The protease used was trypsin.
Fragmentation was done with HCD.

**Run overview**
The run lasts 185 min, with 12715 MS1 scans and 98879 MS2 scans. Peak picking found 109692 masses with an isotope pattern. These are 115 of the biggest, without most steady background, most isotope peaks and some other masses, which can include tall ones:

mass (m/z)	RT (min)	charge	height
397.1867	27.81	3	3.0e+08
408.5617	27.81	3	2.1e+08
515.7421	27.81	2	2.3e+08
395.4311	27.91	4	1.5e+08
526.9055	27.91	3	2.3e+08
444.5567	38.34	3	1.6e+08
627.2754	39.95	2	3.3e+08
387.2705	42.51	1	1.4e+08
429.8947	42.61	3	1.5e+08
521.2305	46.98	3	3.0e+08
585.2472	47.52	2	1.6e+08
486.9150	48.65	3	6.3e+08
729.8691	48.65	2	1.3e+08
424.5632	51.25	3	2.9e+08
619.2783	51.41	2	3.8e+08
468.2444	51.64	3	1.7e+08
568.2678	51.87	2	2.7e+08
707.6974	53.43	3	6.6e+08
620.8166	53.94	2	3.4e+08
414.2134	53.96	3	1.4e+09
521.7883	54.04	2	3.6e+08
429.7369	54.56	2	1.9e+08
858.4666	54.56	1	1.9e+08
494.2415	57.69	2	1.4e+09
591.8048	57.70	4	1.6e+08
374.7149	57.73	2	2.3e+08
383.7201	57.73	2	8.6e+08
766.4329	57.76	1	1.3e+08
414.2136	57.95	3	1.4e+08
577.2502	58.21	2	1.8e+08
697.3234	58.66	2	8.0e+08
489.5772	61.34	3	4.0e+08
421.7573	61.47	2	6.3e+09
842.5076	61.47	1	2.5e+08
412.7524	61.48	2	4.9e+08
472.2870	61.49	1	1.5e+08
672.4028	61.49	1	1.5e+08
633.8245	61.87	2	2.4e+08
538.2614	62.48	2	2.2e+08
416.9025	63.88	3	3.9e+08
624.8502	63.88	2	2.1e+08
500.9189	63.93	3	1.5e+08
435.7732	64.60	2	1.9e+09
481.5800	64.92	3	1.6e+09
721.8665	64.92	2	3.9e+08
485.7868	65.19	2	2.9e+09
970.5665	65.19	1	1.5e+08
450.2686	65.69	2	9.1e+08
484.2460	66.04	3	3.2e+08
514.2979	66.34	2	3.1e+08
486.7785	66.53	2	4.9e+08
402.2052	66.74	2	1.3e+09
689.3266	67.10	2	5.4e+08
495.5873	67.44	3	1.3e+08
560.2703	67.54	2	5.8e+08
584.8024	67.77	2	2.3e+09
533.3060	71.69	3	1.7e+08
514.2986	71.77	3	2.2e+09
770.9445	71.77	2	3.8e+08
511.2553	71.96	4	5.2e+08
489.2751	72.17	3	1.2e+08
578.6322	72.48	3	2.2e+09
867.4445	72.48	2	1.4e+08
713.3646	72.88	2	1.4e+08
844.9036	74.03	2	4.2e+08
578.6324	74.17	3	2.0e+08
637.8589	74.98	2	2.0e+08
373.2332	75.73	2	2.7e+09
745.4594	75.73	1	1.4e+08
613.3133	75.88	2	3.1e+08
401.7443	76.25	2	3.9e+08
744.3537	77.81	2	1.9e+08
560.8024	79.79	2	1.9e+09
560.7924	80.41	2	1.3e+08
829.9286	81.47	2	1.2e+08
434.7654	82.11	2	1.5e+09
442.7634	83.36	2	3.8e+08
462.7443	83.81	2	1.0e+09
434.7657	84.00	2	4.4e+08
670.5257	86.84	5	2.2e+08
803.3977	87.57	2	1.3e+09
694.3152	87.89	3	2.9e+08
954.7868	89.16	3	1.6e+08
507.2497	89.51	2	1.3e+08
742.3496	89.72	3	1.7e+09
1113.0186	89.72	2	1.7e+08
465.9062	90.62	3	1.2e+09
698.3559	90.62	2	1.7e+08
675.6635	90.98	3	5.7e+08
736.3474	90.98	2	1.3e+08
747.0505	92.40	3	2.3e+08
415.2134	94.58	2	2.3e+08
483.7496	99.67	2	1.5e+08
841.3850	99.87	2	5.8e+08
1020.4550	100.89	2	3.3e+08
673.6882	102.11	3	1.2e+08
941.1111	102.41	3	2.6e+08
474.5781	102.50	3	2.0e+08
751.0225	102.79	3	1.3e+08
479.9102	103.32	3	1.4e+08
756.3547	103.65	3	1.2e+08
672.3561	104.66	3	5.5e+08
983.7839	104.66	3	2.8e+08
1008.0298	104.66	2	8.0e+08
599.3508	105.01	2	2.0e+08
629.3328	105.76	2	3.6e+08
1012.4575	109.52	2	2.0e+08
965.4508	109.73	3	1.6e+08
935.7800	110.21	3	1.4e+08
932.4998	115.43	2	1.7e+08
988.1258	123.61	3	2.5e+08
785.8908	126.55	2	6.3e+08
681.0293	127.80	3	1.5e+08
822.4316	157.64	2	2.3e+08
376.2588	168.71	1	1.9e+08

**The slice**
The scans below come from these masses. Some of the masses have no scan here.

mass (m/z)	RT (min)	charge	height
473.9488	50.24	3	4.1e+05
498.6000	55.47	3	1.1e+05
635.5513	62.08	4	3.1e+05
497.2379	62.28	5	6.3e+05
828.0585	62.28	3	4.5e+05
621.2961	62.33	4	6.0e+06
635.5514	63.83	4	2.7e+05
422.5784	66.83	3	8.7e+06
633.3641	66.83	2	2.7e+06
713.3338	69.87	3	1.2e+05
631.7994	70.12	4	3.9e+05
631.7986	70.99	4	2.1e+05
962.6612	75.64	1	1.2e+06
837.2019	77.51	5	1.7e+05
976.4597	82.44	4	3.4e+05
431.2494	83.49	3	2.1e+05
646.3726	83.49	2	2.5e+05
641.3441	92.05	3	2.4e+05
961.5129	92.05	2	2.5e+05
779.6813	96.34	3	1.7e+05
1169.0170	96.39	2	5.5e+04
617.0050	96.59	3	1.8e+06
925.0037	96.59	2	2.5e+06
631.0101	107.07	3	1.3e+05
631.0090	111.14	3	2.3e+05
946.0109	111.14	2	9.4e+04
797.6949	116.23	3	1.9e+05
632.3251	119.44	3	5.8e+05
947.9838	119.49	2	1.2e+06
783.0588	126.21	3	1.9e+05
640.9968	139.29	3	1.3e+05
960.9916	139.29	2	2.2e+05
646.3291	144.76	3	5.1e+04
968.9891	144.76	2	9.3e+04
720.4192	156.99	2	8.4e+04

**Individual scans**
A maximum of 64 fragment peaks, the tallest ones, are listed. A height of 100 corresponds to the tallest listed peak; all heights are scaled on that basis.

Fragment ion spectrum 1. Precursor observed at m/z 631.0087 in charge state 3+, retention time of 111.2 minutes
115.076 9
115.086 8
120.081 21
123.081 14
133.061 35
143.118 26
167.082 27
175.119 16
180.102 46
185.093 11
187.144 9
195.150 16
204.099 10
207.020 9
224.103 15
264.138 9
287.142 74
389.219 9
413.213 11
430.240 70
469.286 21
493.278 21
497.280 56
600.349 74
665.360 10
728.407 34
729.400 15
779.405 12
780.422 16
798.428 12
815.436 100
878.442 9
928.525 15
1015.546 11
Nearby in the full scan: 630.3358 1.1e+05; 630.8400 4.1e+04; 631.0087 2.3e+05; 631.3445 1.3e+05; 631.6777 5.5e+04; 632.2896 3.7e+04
Proposed peptides:
- [+26.0157]-IM[+15.9949]PLPAGGPSISQGLPASR [very likely, 90%]
Identified fragments: 175.119 -> y1, 430.240 -> y4, 600.349 -> y6, 728.407 -> y7, 815.436 -> y8, 928.525 -> y9, 1015.546 -> y10, 287.142 -> b2, 497.280 -> b4, 665.360 -> b6, 779.405 -> b8, 413.213 -> y4-17, 469.286 -> a4, 167.082 -> int(PS-18), 185.093 -> int(PS), 493.278 -> int(PLPAGG)

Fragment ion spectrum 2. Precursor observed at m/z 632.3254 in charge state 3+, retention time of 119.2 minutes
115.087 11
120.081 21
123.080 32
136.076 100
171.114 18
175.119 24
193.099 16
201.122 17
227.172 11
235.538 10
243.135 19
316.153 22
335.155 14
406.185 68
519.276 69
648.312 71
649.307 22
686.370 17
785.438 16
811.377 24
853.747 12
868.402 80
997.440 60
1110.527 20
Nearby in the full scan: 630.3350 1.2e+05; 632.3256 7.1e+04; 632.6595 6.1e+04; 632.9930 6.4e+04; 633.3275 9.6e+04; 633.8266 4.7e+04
Proposed peptides:
- IGLSVSEVIEGYEIAC[+57.0215]R [near certain, 99%]
Identified fragments: 175.119 -> y1, 335.155 -> y2, 406.185 -> y3, 519.276 -> y4, 648.312 -> y5, 811.377 -> y6, 868.402 -> y7, 997.440 -> y8, 1110.527 -> y9, 171.114 -> b2, 686.370 -> b7, 785.438 -> b8, 316.153 -> y5-17^2, 201.122 -> int(LS), 243.135 -> int(IE), 136.076 -> Imm-Y

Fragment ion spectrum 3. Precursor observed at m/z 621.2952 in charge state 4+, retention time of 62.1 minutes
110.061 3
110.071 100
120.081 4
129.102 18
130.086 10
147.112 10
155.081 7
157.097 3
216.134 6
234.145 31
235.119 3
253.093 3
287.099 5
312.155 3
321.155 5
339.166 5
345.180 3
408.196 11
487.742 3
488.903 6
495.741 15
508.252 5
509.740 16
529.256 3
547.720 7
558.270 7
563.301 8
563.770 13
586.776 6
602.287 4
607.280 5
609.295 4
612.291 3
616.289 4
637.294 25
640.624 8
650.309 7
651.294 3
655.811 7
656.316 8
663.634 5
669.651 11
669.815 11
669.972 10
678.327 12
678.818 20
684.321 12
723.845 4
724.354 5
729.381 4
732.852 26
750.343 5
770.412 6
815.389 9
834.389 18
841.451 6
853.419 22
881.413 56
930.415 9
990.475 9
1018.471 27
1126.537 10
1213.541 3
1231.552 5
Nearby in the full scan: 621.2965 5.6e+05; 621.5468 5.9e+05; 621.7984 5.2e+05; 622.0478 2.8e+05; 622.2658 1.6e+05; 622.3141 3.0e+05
Proposed peptides:
- RTSYEPFHPGPSPVDHDSLESK [near certain, 99%]
Identified fragments: 147.112 -> y1, 234.145 -> y2, 563.301 -> y5, 678.327 -> y6, 815.389 -> y7, 408.196 -> y7^2, 930.415 -> y8, 1126.537 -> y10, 563.770 -> y10^2, 607.280 -> y11^2, 655.811 -> y12^2, 684.321 -> y13^2, 732.852 -> y14^2, 488.903 -> y14^3, 508.252 -> b4, 637.294 -> b5, 881.413 -> b7, 1018.471 -> b8, 509.740 -> b8^2, 558.270 -> b9^2, 586.776 -> b10^2, 678.818 -> b12^2, 834.389 -> b15^2, 602.287 -> b16^3, 640.624 -> b17^3, 750.343 -> b20^3, 129.102 -> y1-18, 130.086 -> y1-17, 216.134 -> y2-18, 345.180 -> y3-18, 723.845 -> y14-18^2, 669.815 -> b12-18^2, 609.295 -> a5, 853.419 -> a7, 990.475 -> a8, 155.081 -> int(PG), 235.119 -> int(HP), 253.093 -> int(DH), 312.155 -> int(PVD), 339.166 -> int(PGPS), 110.071 -> Imm-H, 120.081 -> Imm-F, 656.316 -> y12^2+i

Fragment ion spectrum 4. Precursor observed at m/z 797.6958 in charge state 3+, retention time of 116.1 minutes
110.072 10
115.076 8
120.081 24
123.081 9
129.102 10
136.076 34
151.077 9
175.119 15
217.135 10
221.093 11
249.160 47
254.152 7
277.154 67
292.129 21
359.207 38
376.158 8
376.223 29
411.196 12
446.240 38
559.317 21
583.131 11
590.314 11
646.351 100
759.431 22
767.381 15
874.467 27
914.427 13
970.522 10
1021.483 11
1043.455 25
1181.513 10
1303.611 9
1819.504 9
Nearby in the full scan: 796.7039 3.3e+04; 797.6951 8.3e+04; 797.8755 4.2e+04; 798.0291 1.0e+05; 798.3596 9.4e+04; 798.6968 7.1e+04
Proposed peptides:
- IYVVDPFSEC[+57.0215]C[+57.0215]M[+15.9949]DISLSPSR [near certain, 99%]
Identified fragments: 175.119 -> y1, 359.207 -> y3, 446.240 -> y4, 559.317 -> y5, 646.351 -> y6, 759.431 -> y7, 874.467 -> y8, 1021.483 -> y9, 1181.513 -> y10, 277.154 -> b2, 376.223 -> b3, 590.314 -> b5, 249.160 -> a2, 583.131 -> int(C[+57.0215]C[+57.0215]M[+15.9949]D), 120.081 -> Imm-F, 136.076 -> Imm-Y

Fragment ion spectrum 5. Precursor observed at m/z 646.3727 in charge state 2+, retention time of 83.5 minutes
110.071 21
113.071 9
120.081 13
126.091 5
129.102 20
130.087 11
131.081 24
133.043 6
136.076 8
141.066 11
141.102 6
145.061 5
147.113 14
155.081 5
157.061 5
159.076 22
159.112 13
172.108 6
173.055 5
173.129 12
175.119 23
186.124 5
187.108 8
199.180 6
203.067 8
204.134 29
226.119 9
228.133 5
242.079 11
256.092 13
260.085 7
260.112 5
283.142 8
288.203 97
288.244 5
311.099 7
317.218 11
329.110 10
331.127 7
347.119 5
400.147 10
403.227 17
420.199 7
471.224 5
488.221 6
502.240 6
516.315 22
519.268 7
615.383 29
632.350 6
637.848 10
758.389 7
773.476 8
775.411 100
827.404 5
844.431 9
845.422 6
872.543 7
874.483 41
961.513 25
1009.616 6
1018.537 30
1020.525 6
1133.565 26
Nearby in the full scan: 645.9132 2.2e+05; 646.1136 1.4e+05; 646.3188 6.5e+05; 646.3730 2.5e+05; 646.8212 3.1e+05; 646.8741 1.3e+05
Proposed peptides:
- [+26.0157]-QQHVIETLIGK [very likely, 90%]
Identified fragments: 147.113 -> y1, 204.134 -> y2, 317.218 -> y3, 773.476 -> y7, 872.543 -> y8, 155.081 -> b1, 283.142 -> b2, 420.199 -> b3, 519.268 -> b4, 632.350 -> b5, 129.102 -> y1-18, 130.087 -> y1-17, 186.124 -> y2-18, 187.108 -> y2-17, 502.240 -> b4-17, 844.431 -> b7-18, 845.422 -> b7-17, 110.071 -> Imm-H

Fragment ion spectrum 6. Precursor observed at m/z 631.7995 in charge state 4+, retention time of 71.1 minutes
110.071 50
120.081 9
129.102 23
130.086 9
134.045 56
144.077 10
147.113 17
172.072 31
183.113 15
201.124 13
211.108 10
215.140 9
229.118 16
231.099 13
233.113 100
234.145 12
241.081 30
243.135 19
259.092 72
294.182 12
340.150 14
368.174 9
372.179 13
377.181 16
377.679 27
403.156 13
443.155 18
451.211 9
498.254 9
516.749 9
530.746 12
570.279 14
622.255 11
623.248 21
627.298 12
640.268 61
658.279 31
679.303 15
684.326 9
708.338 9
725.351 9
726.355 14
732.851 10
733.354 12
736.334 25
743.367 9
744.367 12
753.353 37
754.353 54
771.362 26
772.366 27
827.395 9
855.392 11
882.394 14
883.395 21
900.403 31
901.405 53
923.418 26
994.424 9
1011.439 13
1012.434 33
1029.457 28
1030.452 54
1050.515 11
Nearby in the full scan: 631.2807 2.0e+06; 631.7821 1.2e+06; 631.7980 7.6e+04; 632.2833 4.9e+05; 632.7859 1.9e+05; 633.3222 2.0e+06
Proposed peptides: unknown

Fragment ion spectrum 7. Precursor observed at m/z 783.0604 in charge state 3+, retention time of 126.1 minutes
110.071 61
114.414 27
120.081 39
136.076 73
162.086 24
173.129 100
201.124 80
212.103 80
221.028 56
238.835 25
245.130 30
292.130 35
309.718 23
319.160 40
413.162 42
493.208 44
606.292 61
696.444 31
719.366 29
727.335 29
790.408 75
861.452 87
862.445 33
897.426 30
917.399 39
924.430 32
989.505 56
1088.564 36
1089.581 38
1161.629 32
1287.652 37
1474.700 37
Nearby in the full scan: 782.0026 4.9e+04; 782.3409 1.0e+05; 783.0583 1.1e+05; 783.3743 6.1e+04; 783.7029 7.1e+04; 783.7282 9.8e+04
Proposed peptides:
- SINPDEAVAYGAAVQAAVLM[+57.0215]GDK [long shot, 35%]
Identified fragments: 319.160 -> y3, 719.366 -> y6, 790.408 -> y7, 861.452 -> y8, 989.505 -> y9, 1088.564 -> y10, 1287.652 -> y13, 201.124 -> b2, 727.335 -> b7, 897.426 -> b9, 173.129 -> a2, 212.103 -> int(NP), 292.130 -> int(AYG), 413.162 -> int(PDEA), 136.076 -> Imm-Y

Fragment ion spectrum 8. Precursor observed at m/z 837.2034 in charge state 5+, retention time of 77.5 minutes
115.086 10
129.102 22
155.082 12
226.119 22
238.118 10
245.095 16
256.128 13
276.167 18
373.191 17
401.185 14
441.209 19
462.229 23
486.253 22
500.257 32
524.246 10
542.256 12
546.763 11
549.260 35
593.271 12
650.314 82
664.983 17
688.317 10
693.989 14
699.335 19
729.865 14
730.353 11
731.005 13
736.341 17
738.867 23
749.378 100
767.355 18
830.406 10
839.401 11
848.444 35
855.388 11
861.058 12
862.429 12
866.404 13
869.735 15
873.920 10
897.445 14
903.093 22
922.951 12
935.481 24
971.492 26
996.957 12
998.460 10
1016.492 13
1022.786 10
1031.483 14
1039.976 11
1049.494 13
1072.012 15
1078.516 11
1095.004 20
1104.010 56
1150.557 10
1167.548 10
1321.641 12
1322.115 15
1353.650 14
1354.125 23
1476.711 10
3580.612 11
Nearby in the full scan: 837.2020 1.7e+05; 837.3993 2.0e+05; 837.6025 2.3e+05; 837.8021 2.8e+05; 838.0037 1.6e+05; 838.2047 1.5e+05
Proposed peptides:
- KALMGSFDDKVEDHGVVM[+31.9898]SQPM[+15.9949]GVVPGTANTSVVTSGETR [long shot, 30%]
Identified fragments: 276.167 -> y2, 462.229 -> y4, 549.260 -> y5, 650.314 -> y6, 749.378 -> y7, 848.444 -> y8, 935.481 -> y9, 1150.557 -> y11, 1476.711 -> y15, 738.867 -> y15^2, 1321.641 -> b12, 1039.976 -> b19^2, 1104.010 -> b20^2, 736.341 -> b20^3, 869.735 -> b24^3, 1353.650 -> b25^2, 1049.494 -> b30^3, 729.865 -> y15-18^2, 730.353 -> y15-17^2, 1031.483 -> b19-17^2, 1095.004 -> b20-18^2, 155.082 -> int(PG), 226.119 -> int(QP), 238.118 -> int(PGT-18), 245.095 -> int(PM[+15.9949]), 256.128 -> int(PGT), 373.191 -> int(ALMG), 401.185 -> int(PM[+15.9949]GV), 441.209 -> int(PGTAN), 500.257 -> int(PM[+15.9949]GVV), 542.256 -> int(PGTANT)

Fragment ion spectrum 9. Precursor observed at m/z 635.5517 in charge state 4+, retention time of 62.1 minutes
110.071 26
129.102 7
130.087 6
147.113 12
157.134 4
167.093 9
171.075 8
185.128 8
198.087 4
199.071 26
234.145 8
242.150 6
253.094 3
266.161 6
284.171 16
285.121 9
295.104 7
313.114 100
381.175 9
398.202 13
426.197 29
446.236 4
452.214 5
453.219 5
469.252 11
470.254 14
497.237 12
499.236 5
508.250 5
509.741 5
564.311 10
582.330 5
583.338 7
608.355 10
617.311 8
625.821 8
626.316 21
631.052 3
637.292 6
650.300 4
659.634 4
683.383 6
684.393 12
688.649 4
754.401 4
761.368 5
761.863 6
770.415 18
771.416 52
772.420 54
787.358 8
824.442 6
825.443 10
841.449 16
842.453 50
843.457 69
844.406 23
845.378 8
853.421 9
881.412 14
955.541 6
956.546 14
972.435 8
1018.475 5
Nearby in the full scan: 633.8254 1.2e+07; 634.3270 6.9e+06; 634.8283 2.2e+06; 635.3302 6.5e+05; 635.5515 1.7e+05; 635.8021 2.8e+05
Proposed peptides:
- RTSYEPFHPGPSPVDH[+57.0215]DSLESK [long shot, 20%]
- RTSYEPFHPGPSPVD[+57.0215]HDSLESK [long shot, 5%]
- RTSYEPFHPGPSPVDHD[+57.0215]SLESK [long shot, 5%]
- RTSYEPFHPGPSPVDHDSLE[+57.0215]SK [long shot, 5%]
The peaks do not settle the modification site.
Identified fragments for the first candidate: 147.113 -> y1, 234.145 -> y2, 761.368 -> y14^2, 508.250 -> b4, 637.292 -> b5, 881.412 -> b7, 1018.475 -> b8, 509.741 -> b8^2, 659.634 -> b17^3, 688.649 -> b18^3, 129.102 -> y1-18, 130.087 -> y1-17, 853.421 -> a7, 631.052 -> parent-18^4, 110.071 -> Imm-H, 761.863 -> y14^2+i

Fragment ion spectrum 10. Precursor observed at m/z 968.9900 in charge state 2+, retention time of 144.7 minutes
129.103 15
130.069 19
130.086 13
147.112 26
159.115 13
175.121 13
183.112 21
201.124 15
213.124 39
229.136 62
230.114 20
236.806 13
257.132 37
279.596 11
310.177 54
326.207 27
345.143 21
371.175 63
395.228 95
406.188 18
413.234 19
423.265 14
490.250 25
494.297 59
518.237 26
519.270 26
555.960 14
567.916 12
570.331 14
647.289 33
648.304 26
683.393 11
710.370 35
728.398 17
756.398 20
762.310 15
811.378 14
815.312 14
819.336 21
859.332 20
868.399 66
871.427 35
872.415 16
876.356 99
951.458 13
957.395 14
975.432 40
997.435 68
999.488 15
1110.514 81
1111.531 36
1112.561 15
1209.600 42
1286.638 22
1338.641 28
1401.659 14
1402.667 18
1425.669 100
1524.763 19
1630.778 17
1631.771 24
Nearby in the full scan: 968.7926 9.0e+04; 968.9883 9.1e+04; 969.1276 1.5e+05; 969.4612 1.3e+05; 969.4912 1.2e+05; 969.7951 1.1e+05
Compared with scan 2, the neutral mass is about 42.01 Da heavier. The peaks in common include that scan's y1, y3, y4, y5, y6, y7, y8 and y9. Shifted by that mass: scan 2's b2 to 213.124.
Proposed peptides:
- [+42.0106]-IGLSVSEVIEGYEIAC[+57.0215]R [very likely, 85%]
Identified fragments: 175.121 -> y1, 406.188 -> y3, 519.270 -> y4, 648.304 -> y5, 811.378 -> y6, 868.399 -> y7, 997.435 -> y8, 1110.514 -> y9, 1209.600 -> y10, 1338.641 -> y11, 1425.669 -> y12, 1524.763 -> y13, 213.124 -> b2, 326.207 -> b3, 413.234 -> b4, 395.228 -> b4-18, 494.297 -> b5-18, 710.370 -> b7-18, 183.112 -> int(LS-18), 201.124 -> int(LS)

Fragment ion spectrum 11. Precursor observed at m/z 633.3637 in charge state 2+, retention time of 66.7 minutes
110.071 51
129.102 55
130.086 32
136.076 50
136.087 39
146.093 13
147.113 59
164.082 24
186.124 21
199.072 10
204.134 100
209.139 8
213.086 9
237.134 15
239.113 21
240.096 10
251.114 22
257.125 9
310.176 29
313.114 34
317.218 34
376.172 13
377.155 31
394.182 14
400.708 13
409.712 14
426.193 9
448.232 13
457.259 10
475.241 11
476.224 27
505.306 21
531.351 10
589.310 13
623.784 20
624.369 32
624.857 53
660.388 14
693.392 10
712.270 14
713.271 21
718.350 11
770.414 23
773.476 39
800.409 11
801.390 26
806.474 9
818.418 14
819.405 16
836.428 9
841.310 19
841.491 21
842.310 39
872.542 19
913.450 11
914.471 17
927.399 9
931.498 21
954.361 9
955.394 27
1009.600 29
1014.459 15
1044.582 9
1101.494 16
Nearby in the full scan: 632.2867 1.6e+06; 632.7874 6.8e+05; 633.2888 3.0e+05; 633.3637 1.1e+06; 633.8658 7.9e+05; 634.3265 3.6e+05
Against scan 5, this peptide measures about 26.02 Da lighter. Recurring here: that scan's y1, y2, y3, y7 and y8. Shifted by that mass: scan 5's b2 to 257.125, b3 to 394.182.
Proposed peptides:
- QQHVIETLIGK [near certain, 99%]
Identified fragments: 147.113 -> y1, 204.134 -> y2, 317.218 -> y3, 531.351 -> y5, 660.388 -> y6, 773.476 -> y7, 872.542 -> y8, 1009.600 -> y9, 505.306 -> y9^2, 257.125 -> b2, 394.182 -> b3, 836.428 -> b7, 129.102 -> y1-18, 130.086 -> y1-17, 186.124 -> y2-18, 239.113 -> b2-18, 240.096 -> b2-17, 376.172 -> b3-18, 377.155 -> b3-17, 475.241 -> b4-18, 476.224 -> b4-17, 589.310 -> b5-17, 718.350 -> b6-17, 818.418 -> b7-18, 819.405 -> b7-17, 409.712 -> b7-18^2, 931.498 -> b8-18, 1044.582 -> b9-18, 624.857 -> parent-17^2, 209.139 -> int(HV-28), 237.134 -> int(HV), 110.071 -> Imm-H

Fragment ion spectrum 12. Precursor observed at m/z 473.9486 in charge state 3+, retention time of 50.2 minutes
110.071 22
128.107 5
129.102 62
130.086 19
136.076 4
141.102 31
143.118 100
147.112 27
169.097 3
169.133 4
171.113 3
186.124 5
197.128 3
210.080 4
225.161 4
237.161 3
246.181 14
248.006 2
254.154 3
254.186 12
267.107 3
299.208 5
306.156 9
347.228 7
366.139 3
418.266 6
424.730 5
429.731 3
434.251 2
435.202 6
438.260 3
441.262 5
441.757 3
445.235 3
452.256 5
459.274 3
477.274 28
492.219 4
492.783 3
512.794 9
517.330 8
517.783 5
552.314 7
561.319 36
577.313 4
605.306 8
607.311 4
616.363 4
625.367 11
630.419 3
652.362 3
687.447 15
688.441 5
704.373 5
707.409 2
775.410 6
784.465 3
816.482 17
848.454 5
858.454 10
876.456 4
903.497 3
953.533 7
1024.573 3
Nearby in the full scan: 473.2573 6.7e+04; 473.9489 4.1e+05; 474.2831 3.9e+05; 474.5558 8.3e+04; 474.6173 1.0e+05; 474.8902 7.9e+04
Proposed peptides:
- [+57.0215]-LKPAHEGLVATVK [very likely, 85%]
Identified fragments: 147.112 -> y1, 246.181 -> y2, 347.228 -> y3, 418.266 -> y4, 517.330 -> y5, 630.419 -> y6, 687.447 -> y7, 816.482 -> y8, 953.533 -> y9, 477.274 -> y9^2, 1024.573 -> y10, 512.794 -> y10^2, 561.319 -> y11^2, 625.367 -> y12^2, 171.113 -> b1, 299.208 -> b2, 903.497 -> b8, 452.256 -> b8^2, 129.102 -> y1-18, 130.086 -> y1-17, 552.314 -> y11-18^2, 616.363 -> y12-18^2, 141.102 -> b2-18^2, 492.783 -> b9-18^2, 143.118 -> a1, 169.097 -> int(PA), 267.107 -> int(HE), 306.156 -> int(PAH), 434.251 -> int(KPAH), 492.219 -> int(PAHEG), 605.306 -> int(PAHEGL), 110.071 -> Imm-H

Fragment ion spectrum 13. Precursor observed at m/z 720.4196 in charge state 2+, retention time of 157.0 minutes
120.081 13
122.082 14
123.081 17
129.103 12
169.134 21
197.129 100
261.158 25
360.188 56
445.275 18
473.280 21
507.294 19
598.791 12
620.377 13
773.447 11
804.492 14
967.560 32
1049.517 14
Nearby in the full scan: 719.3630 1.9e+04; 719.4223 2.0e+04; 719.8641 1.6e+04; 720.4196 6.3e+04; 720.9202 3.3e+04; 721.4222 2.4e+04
Proposed peptides:
- [+26.0157]-IGYIYALLFVNK [very likely, 90%]
Identified fragments: 261.158 -> y2, 507.294 -> y4, 620.377 -> y5, 804.492 -> y7, 967.560 -> y8, 197.129 -> b2, 360.188 -> b3, 473.280 -> b4, 129.103 -> y1-18, 169.134 -> a2, 120.081 -> Imm-F

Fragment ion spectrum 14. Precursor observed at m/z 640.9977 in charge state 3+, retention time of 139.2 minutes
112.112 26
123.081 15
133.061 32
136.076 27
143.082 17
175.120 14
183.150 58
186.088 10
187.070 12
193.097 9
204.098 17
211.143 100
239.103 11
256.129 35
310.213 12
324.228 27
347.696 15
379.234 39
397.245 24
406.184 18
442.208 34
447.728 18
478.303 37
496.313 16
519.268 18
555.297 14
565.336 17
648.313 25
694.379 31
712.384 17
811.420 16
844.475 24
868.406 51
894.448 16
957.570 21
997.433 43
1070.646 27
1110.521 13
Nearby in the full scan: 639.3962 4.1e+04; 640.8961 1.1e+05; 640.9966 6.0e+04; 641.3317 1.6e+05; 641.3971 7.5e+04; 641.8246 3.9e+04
Against scan 2, the neutral mass is about 26.02 Da heavier. Shared peaks include scan 2's y1, y3, y4, y5, y7, y8 and y9. Shifted by that mass: scan 2's b7 to 712.384.
Proposed peptides:
- [+26.0157]-IGLSVSEVIEGYEIAC[+57.0215]R [very likely, 90%]
Identified fragments: 175.120 -> y1, 406.184 -> y3, 519.268 -> y4, 648.313 -> y5, 868.406 -> y7, 997.433 -> y8, 1110.521 -> y9, 310.213 -> b3, 397.245 -> b4, 496.313 -> b5, 712.384 -> b7, 379.234 -> b4-18, 478.303 -> b5-18, 565.336 -> b6-18, 694.379 -> b7-18, 112.112 -> a1, 187.070 -> int(EG), 136.076 -> Imm-Y

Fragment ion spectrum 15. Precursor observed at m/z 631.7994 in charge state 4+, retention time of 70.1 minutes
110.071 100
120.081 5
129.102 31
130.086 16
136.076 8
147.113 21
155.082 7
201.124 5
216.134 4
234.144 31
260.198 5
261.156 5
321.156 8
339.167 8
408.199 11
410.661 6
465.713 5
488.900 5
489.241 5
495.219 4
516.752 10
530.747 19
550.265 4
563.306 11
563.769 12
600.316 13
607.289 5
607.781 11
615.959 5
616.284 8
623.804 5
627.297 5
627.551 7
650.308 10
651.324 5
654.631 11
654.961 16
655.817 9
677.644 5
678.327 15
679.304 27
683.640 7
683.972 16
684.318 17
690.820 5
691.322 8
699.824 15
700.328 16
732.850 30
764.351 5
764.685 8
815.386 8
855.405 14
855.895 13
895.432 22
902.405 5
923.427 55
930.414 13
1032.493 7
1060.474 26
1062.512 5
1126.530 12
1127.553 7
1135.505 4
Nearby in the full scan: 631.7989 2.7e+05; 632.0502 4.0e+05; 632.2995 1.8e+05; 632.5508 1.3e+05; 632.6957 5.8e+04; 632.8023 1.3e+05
Relative to scan 3, this peptide measures about 42.02 Da heavier. Shared peaks include that scan's y8, y10, y10^2, y11^2, y12^2, y13^2, y14^2 and y14^3. Moved by the same mass, divided by the ion's charge: that scan's b4 to 550.265, b5 to 679.304, b7 to 923.427, b8 to 1060.474, b8^2 to 530.747.
Proposed peptides:
- [+42.0106]-RTSYEPFHPGPSPVDHDSLESK [likely, 80%]
Identified fragments: 147.113 -> y1, 234.144 -> y2, 563.306 -> y5, 678.327 -> y6, 815.386 -> y7, 408.199 -> y7^2, 930.414 -> y8, 465.713 -> y8^2, 1126.530 -> y10, 563.769 -> y10^2, 607.289 -> y11^2, 655.817 -> y12^2, 684.318 -> y13^2, 732.850 -> y14^2, 488.900 -> y14^3, 615.959 -> y17^3, 550.265 -> b4, 679.304 -> b5, 923.427 -> b7, 1060.474 -> b8, 530.747 -> b8^2, 607.781 -> b10^2, 699.824 -> b12^2, 855.405 -> b15^2, 616.284 -> b16^3, 654.631 -> b17^3, 683.640 -> b18^3, 764.351 -> b20^3, 129.102 -> y1-18, 130.086 -> y1-17, 216.134 -> y2-18, 690.820 -> b12-18^2, 691.322 -> b12-17^2, 895.432 -> a7, 1032.493 -> a8, 627.297 -> parent-18^4, 627.551 -> parent-17^4, 155.082 -> int(PG), 201.124 -> int(SL), 339.167 -> int(PGPS), 110.071 -> Imm-H, 120.081 -> Imm-F, 136.076 -> Imm-Y, 654.961 -> b17^3+i, 700.328 -> b12^2+i, 764.685 -> b20^3+i

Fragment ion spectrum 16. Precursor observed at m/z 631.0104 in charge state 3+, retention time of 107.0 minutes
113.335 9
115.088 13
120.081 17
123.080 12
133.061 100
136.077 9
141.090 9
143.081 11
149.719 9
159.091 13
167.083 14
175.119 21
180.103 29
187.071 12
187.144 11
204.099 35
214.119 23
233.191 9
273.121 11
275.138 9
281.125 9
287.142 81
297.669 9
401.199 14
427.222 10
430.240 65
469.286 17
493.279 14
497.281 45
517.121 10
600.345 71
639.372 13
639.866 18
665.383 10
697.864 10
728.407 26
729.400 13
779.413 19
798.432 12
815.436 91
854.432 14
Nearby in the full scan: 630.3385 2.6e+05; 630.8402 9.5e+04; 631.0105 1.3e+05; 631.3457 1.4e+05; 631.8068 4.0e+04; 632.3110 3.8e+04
Proposed peptides:
- [+26.0157]-IM[+15.9949]PLPAGGPSISQGLPASR [toss-up, 40%]
Identified fragments: 175.119 -> y1, 430.240 -> y4, 600.345 -> y6, 728.407 -> y7, 815.436 -> y8, 287.142 -> b2, 497.281 -> b4, 779.413 -> b8, 469.286 -> a4, 273.121 -> int(SQG), 493.279 -> int(PLPAGG)

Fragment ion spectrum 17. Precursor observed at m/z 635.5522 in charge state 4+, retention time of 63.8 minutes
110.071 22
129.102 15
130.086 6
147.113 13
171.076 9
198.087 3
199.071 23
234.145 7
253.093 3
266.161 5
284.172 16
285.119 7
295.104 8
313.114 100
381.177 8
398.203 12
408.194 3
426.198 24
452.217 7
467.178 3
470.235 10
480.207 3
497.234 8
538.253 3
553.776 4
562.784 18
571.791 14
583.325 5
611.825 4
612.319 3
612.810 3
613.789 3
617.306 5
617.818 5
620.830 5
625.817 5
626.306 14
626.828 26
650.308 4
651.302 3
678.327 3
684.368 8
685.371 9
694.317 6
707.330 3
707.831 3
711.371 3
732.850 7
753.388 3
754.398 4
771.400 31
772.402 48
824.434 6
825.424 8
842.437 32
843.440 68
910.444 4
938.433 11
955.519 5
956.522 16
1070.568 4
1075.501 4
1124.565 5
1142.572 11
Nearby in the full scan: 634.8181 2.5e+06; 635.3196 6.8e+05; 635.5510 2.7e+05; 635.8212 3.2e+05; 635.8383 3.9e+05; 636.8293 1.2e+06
Proposed peptides:
- [+57.0215]-RTSYEPFHPGPSPVDHDSLESK [long shot, 15%]
- RTSYE[+57.0215]PFHPGPSPVDHDSLESK [long shot, 10%]
The peaks do not settle the modification site.
Identified fragments for the first candidate: 147.113 -> y1, 234.145 -> y2, 678.327 -> y6, 408.194 -> y7^2, 732.850 -> y14^2, 694.317 -> b5, 938.433 -> b7, 1075.501 -> b8, 538.253 -> b8^2, 707.330 -> b12^2, 129.102 -> y1-18, 130.086 -> y1-17, 910.444 -> a7, 110.071 -> Imm-H, 707.831 -> b12^2+i

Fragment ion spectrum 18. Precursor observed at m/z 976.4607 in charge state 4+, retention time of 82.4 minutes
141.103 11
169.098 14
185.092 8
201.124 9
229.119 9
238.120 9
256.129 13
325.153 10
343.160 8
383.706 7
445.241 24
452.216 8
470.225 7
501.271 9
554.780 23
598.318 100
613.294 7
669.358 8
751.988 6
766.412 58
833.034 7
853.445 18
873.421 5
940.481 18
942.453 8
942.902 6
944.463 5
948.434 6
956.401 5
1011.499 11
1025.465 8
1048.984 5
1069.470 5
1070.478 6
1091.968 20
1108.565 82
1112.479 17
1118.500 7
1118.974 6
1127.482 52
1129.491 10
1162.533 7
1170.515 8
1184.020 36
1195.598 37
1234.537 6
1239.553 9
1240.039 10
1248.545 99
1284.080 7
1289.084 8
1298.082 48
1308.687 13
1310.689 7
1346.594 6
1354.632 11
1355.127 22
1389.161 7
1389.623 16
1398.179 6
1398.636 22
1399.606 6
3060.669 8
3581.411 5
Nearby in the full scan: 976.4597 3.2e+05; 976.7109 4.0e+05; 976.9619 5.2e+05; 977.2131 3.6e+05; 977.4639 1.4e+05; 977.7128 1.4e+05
Proposed peptides:
- GSQSSDSSSSLSSHRYETPSDAIEVISPASSPAPPQEK [very likely, 90%]
Identified fragments: 501.271 -> y4, 598.318 -> y5, 669.358 -> y6, 766.412 -> y7, 383.706 -> y7^2, 853.445 -> y8, 940.481 -> y9, 1011.499 -> y10, 1108.565 -> y11, 554.780 -> y11^2, 1195.598 -> y12, 1308.687 -> y13, 1091.968 -> b21^2, 1127.482 -> b22^2, 751.988 -> b22^3, 1184.020 -> b23^2, 1248.545 -> b24^2, 1298.082 -> b25^2, 1354.632 -> b26^2, 1118.974 -> b22-17^2, 1239.553 -> b24-18^2, 1240.039 -> b24-17^2, 1289.084 -> b25-18^2, 1389.623 -> b27-17^2, 141.103 -> int(PA-28), 169.098 -> int(PA), 185.092 -> int(PS), 201.124 -> int(SL), 229.119 -> int(EV), 238.120 -> int(SPA-18), 256.129 -> int(SPA), 343.160 -> int(SPAS), 452.216 -> int(PPQE), 1355.127 -> b26^2+i

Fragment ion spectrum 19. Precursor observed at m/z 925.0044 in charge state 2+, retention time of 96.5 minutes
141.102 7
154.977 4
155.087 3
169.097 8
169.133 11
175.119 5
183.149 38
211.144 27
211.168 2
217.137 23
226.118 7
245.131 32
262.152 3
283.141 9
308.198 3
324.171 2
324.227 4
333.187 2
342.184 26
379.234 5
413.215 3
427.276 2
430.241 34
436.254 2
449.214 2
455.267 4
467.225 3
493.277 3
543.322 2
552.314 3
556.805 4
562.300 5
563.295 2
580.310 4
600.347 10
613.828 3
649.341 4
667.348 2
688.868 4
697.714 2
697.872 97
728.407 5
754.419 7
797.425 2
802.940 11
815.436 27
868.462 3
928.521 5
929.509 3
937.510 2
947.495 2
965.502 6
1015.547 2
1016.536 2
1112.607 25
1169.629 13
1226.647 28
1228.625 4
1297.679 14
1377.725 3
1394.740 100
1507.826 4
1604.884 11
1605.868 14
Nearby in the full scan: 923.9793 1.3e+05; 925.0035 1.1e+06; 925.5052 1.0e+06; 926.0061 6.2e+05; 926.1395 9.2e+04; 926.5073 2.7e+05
Against scan 1, the neutral mass is about 42.01 Da lighter. Shared peaks include that scan's y1, y4, y6, y7, y8, y9 and y10. Moved by the same mass: that scan's b2 to 245.131, b4 to 455.267.
Proposed peptides:
- IMPLPAGGPSISQGLPASR [near certain, 99%]
Identified fragments: 175.119 -> y1, 262.152 -> y2, 333.187 -> y3, 430.241 -> y4, 543.322 -> y5, 600.347 -> y6, 728.407 -> y7, 815.436 -> y8, 928.521 -> y9, 1015.547 -> y10, 1112.607 -> y11, 556.805 -> y11^2, 1169.629 -> y12, 1226.647 -> y13, 613.828 -> y13^2, 1297.679 -> y14, 649.341 -> y14^2, 1394.740 -> y15, 697.872 -> y15^2, 1507.826 -> y16, 754.419 -> y16^2, 1604.884 -> y17, 802.940 -> y17^2, 868.462 -> y18^2, 245.131 -> b2, 342.184 -> b3, 455.267 -> b4, 552.314 -> b5, 413.215 -> y4-17, 797.425 -> y8-18, 1377.725 -> y15-17, 688.868 -> y15-18^2, 324.171 -> b3-18, 217.137 -> a2, 427.276 -> a4, 141.102 -> int(PA-28), 169.097 -> int(PA), 183.149 -> int(PL-28), 211.144 -> int(PL), 226.118 -> int(PAG), 283.141 -> int(PAGG), 308.198 -> int(PLP), 379.234 -> int(PLPA), 436.254 -> int(PLPAG), 467.225 -> int(PAGGPS), 493.277 -> int(PLPAGG)

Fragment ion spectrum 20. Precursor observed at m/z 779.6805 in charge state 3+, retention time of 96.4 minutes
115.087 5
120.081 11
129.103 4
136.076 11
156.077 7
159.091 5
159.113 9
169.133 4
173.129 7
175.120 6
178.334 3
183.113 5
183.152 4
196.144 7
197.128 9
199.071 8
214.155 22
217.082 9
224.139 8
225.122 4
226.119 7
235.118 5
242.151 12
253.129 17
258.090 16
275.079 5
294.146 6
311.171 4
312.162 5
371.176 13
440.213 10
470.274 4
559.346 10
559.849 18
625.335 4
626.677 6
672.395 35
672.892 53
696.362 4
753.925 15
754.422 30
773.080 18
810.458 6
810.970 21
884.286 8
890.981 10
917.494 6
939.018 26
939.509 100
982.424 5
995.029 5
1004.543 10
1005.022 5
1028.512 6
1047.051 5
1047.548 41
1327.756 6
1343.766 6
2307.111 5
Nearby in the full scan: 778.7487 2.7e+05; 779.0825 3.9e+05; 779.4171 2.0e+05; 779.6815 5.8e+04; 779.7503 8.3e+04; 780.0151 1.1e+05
Proposed peptides:
- C[+57.0215]NPYM[+15.9949]DSPQSIGFQATISAPH [very likely, 90%]
Identified fragments: 156.077 -> y1, 253.129 -> y2, 625.335 -> y6, 696.362 -> y7, 1028.512 -> y10, 275.079 -> b2, 884.286 -> b7, 235.118 -> y2-18, 120.081 -> Imm-F, 136.076 -> Imm-Y

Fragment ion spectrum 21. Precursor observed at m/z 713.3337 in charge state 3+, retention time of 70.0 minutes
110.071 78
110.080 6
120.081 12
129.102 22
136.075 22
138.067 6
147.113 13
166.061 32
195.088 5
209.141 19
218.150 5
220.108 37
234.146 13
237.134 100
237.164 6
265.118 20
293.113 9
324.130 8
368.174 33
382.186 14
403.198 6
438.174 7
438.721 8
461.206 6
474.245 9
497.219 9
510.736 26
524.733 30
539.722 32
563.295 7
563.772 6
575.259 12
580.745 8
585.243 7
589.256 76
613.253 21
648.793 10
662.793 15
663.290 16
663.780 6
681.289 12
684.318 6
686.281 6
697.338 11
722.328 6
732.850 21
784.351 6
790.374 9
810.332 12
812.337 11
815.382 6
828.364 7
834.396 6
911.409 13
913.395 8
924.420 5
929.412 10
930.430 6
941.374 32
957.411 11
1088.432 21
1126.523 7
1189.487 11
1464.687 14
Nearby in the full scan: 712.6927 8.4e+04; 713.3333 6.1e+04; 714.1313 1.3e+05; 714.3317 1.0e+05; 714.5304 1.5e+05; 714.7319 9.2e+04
Compared with scan 3, the neutral mass is about 344.17 Da lighter. Shared peaks include scan 3's y2, y5, y7, y8, y10, y10^2, y13^2 and y14^2.
Proposed peptides:
- YEPFHPGPSPVDHDSLESK [near certain, 98%]
Identified fragments: 147.113 -> y1, 234.146 -> y2, 563.295 -> y5, 815.382 -> y7, 930.430 -> y8, 1126.523 -> y10, 563.772 -> y10^2, 684.318 -> y13^2, 1464.687 -> y14, 732.850 -> y14^2, 293.113 -> b2, 828.364 -> b7, 129.102 -> y1-18, 913.395 -> y8-17, 265.118 -> a2, 382.186 -> int(PFH), 110.071 -> Imm-H, 120.081 -> Imm-F, 136.075 -> Imm-Y

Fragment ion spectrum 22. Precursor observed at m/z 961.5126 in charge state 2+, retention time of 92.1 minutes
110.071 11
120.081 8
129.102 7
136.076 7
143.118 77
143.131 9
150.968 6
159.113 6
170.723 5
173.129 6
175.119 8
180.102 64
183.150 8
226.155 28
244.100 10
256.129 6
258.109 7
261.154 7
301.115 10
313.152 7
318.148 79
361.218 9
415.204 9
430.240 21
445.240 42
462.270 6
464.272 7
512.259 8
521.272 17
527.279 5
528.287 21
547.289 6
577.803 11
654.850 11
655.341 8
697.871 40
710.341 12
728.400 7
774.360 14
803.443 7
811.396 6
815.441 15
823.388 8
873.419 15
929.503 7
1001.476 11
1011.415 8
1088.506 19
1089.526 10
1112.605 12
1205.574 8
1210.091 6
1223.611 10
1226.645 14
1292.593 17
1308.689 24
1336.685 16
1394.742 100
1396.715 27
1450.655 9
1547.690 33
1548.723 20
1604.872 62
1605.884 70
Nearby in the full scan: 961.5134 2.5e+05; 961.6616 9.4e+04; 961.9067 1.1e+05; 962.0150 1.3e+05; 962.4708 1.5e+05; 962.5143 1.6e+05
Relative to scan 1, the neutral mass is about 31.01 Da heavier. Recurring here: scan 1's y1, y4, y7 and y8. Shifted by that mass: that scan's b2 to 318.148, b4 to 528.287.
Proposed peptides:
- [+57.0215]-IM[+15.9949]PLPAGGPSISQGLPASR [very likely, 90%]
Identified fragments: 175.119 -> y1, 430.240 -> y4, 728.400 -> y7, 815.441 -> y8, 1112.605 -> y11, 1226.645 -> y13, 1394.742 -> y15, 697.871 -> y15^2, 1604.872 -> y17, 318.148 -> b2, 415.204 -> b3, 528.287 -> b4, 143.118 -> a1, 256.129 -> int(PAS), 1605.884 -> y17+i

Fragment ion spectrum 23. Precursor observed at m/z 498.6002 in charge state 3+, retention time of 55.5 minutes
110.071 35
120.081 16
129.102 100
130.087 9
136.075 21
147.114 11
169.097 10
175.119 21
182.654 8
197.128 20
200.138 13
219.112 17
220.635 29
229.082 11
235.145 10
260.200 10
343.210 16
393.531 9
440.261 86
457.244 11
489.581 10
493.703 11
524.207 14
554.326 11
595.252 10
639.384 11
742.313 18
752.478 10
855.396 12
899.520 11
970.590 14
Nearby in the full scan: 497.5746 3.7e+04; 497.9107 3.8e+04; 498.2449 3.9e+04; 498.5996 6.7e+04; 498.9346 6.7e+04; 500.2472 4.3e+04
Proposed peptides:
- [+42.0106]-ADTGHAFLAKPPAR [very likely, 90%]
Identified fragments: 175.119 -> y1, 343.210 -> y3, 440.261 -> y4, 220.635 -> y4^2, 639.384 -> y6, 752.478 -> y7, 970.590 -> y9, 554.326 -> y10^2, 229.082 -> b2, 524.207 -> b5, 595.252 -> b6, 742.313 -> b7, 855.396 -> b8, 169.097 -> int(PA), 200.138 -> int(AK), 219.112 -> int(AF), 110.071 -> Imm-H, 120.081 -> Imm-F

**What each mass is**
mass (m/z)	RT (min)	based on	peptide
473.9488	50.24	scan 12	[+57.0215]-LKPAHEGLVATVK
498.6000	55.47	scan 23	[+42.0106]-ADTGHAFLAKPPAR
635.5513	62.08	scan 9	RTSYEPFHPGPSPVDH[+57.0215]DSLESK (only a guess)
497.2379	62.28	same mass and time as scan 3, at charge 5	RTSYEPFHPGPSPVDHDSLESK
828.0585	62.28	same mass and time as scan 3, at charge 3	RTSYEPFHPGPSPVDHDSLESK
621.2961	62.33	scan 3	RTSYEPFHPGPSPVDHDSLESK
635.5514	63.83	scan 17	[+57.0215]-RTSYEPFHPGPSPVDHDSLESK (only a guess)
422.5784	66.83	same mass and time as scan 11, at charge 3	QQHVIETLIGK
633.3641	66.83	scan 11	QQHVIETLIGK
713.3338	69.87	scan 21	YEPFHPGPSPVDHDSLESK
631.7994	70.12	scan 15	[+42.0106]-RTSYEPFHPGPSPVDHDSLESK (uncertain)
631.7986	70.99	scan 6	unknown
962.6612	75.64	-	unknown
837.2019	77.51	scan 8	KALMGSFDDKVEDHGVVM[+31.9898]SQPM[+15.9949]GVVPGTANTSVVTSGETR (only a guess)
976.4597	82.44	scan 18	GSQSSDSSSSLSSHRYETPSDAIEVISPASSPAPPQEK
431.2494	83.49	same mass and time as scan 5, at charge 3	[+26.0157]-QQHVIETLIGK
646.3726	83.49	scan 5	[+26.0157]-QQHVIETLIGK
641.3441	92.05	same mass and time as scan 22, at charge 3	[+57.0215]-IM[+15.9949]PLPAGGPSISQGLPASR
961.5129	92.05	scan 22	[+57.0215]-IM[+15.9949]PLPAGGPSISQGLPASR
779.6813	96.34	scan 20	C[+57.0215]NPYM[+15.9949]DSPQSIGFQATISAPH
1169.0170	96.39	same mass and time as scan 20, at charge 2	C[+57.0215]NPYM[+15.9949]DSPQSIGFQATISAPH
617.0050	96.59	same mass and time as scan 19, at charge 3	IMPLPAGGPSISQGLPASR
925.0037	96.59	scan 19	IMPLPAGGPSISQGLPASR
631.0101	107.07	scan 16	[+26.0157]-IM[+15.9949]PLPAGGPSISQGLPASR (only a guess)
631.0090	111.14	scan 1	[+26.0157]-IM[+15.9949]PLPAGGPSISQGLPASR
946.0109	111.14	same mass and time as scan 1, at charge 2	[+26.0157]-IM[+15.9949]PLPAGGPSISQGLPASR
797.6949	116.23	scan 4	IYVVDPFSEC[+57.0215]C[+57.0215]M[+15.9949]DISLSPSR
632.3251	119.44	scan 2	IGLSVSEVIEGYEIAC[+57.0215]R
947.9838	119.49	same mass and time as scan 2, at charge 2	IGLSVSEVIEGYEIAC[+57.0215]R
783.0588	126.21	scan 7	SINPDEAVAYGAAVQAAVLM[+57.0215]GDK (only a guess)
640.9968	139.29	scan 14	[+26.0157]-IGLSVSEVIEGYEIAC[+57.0215]R
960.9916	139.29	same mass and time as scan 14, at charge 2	[+26.0157]-IGLSVSEVIEGYEIAC[+57.0215]R
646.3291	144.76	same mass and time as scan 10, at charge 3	[+42.0106]-IGLSVSEVIEGYEIAC[+57.0215]R
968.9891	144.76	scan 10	[+42.0106]-IGLSVSEVIEGYEIAC[+57.0215]R
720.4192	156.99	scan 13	[+26.0157]-IGYIYALLFVNK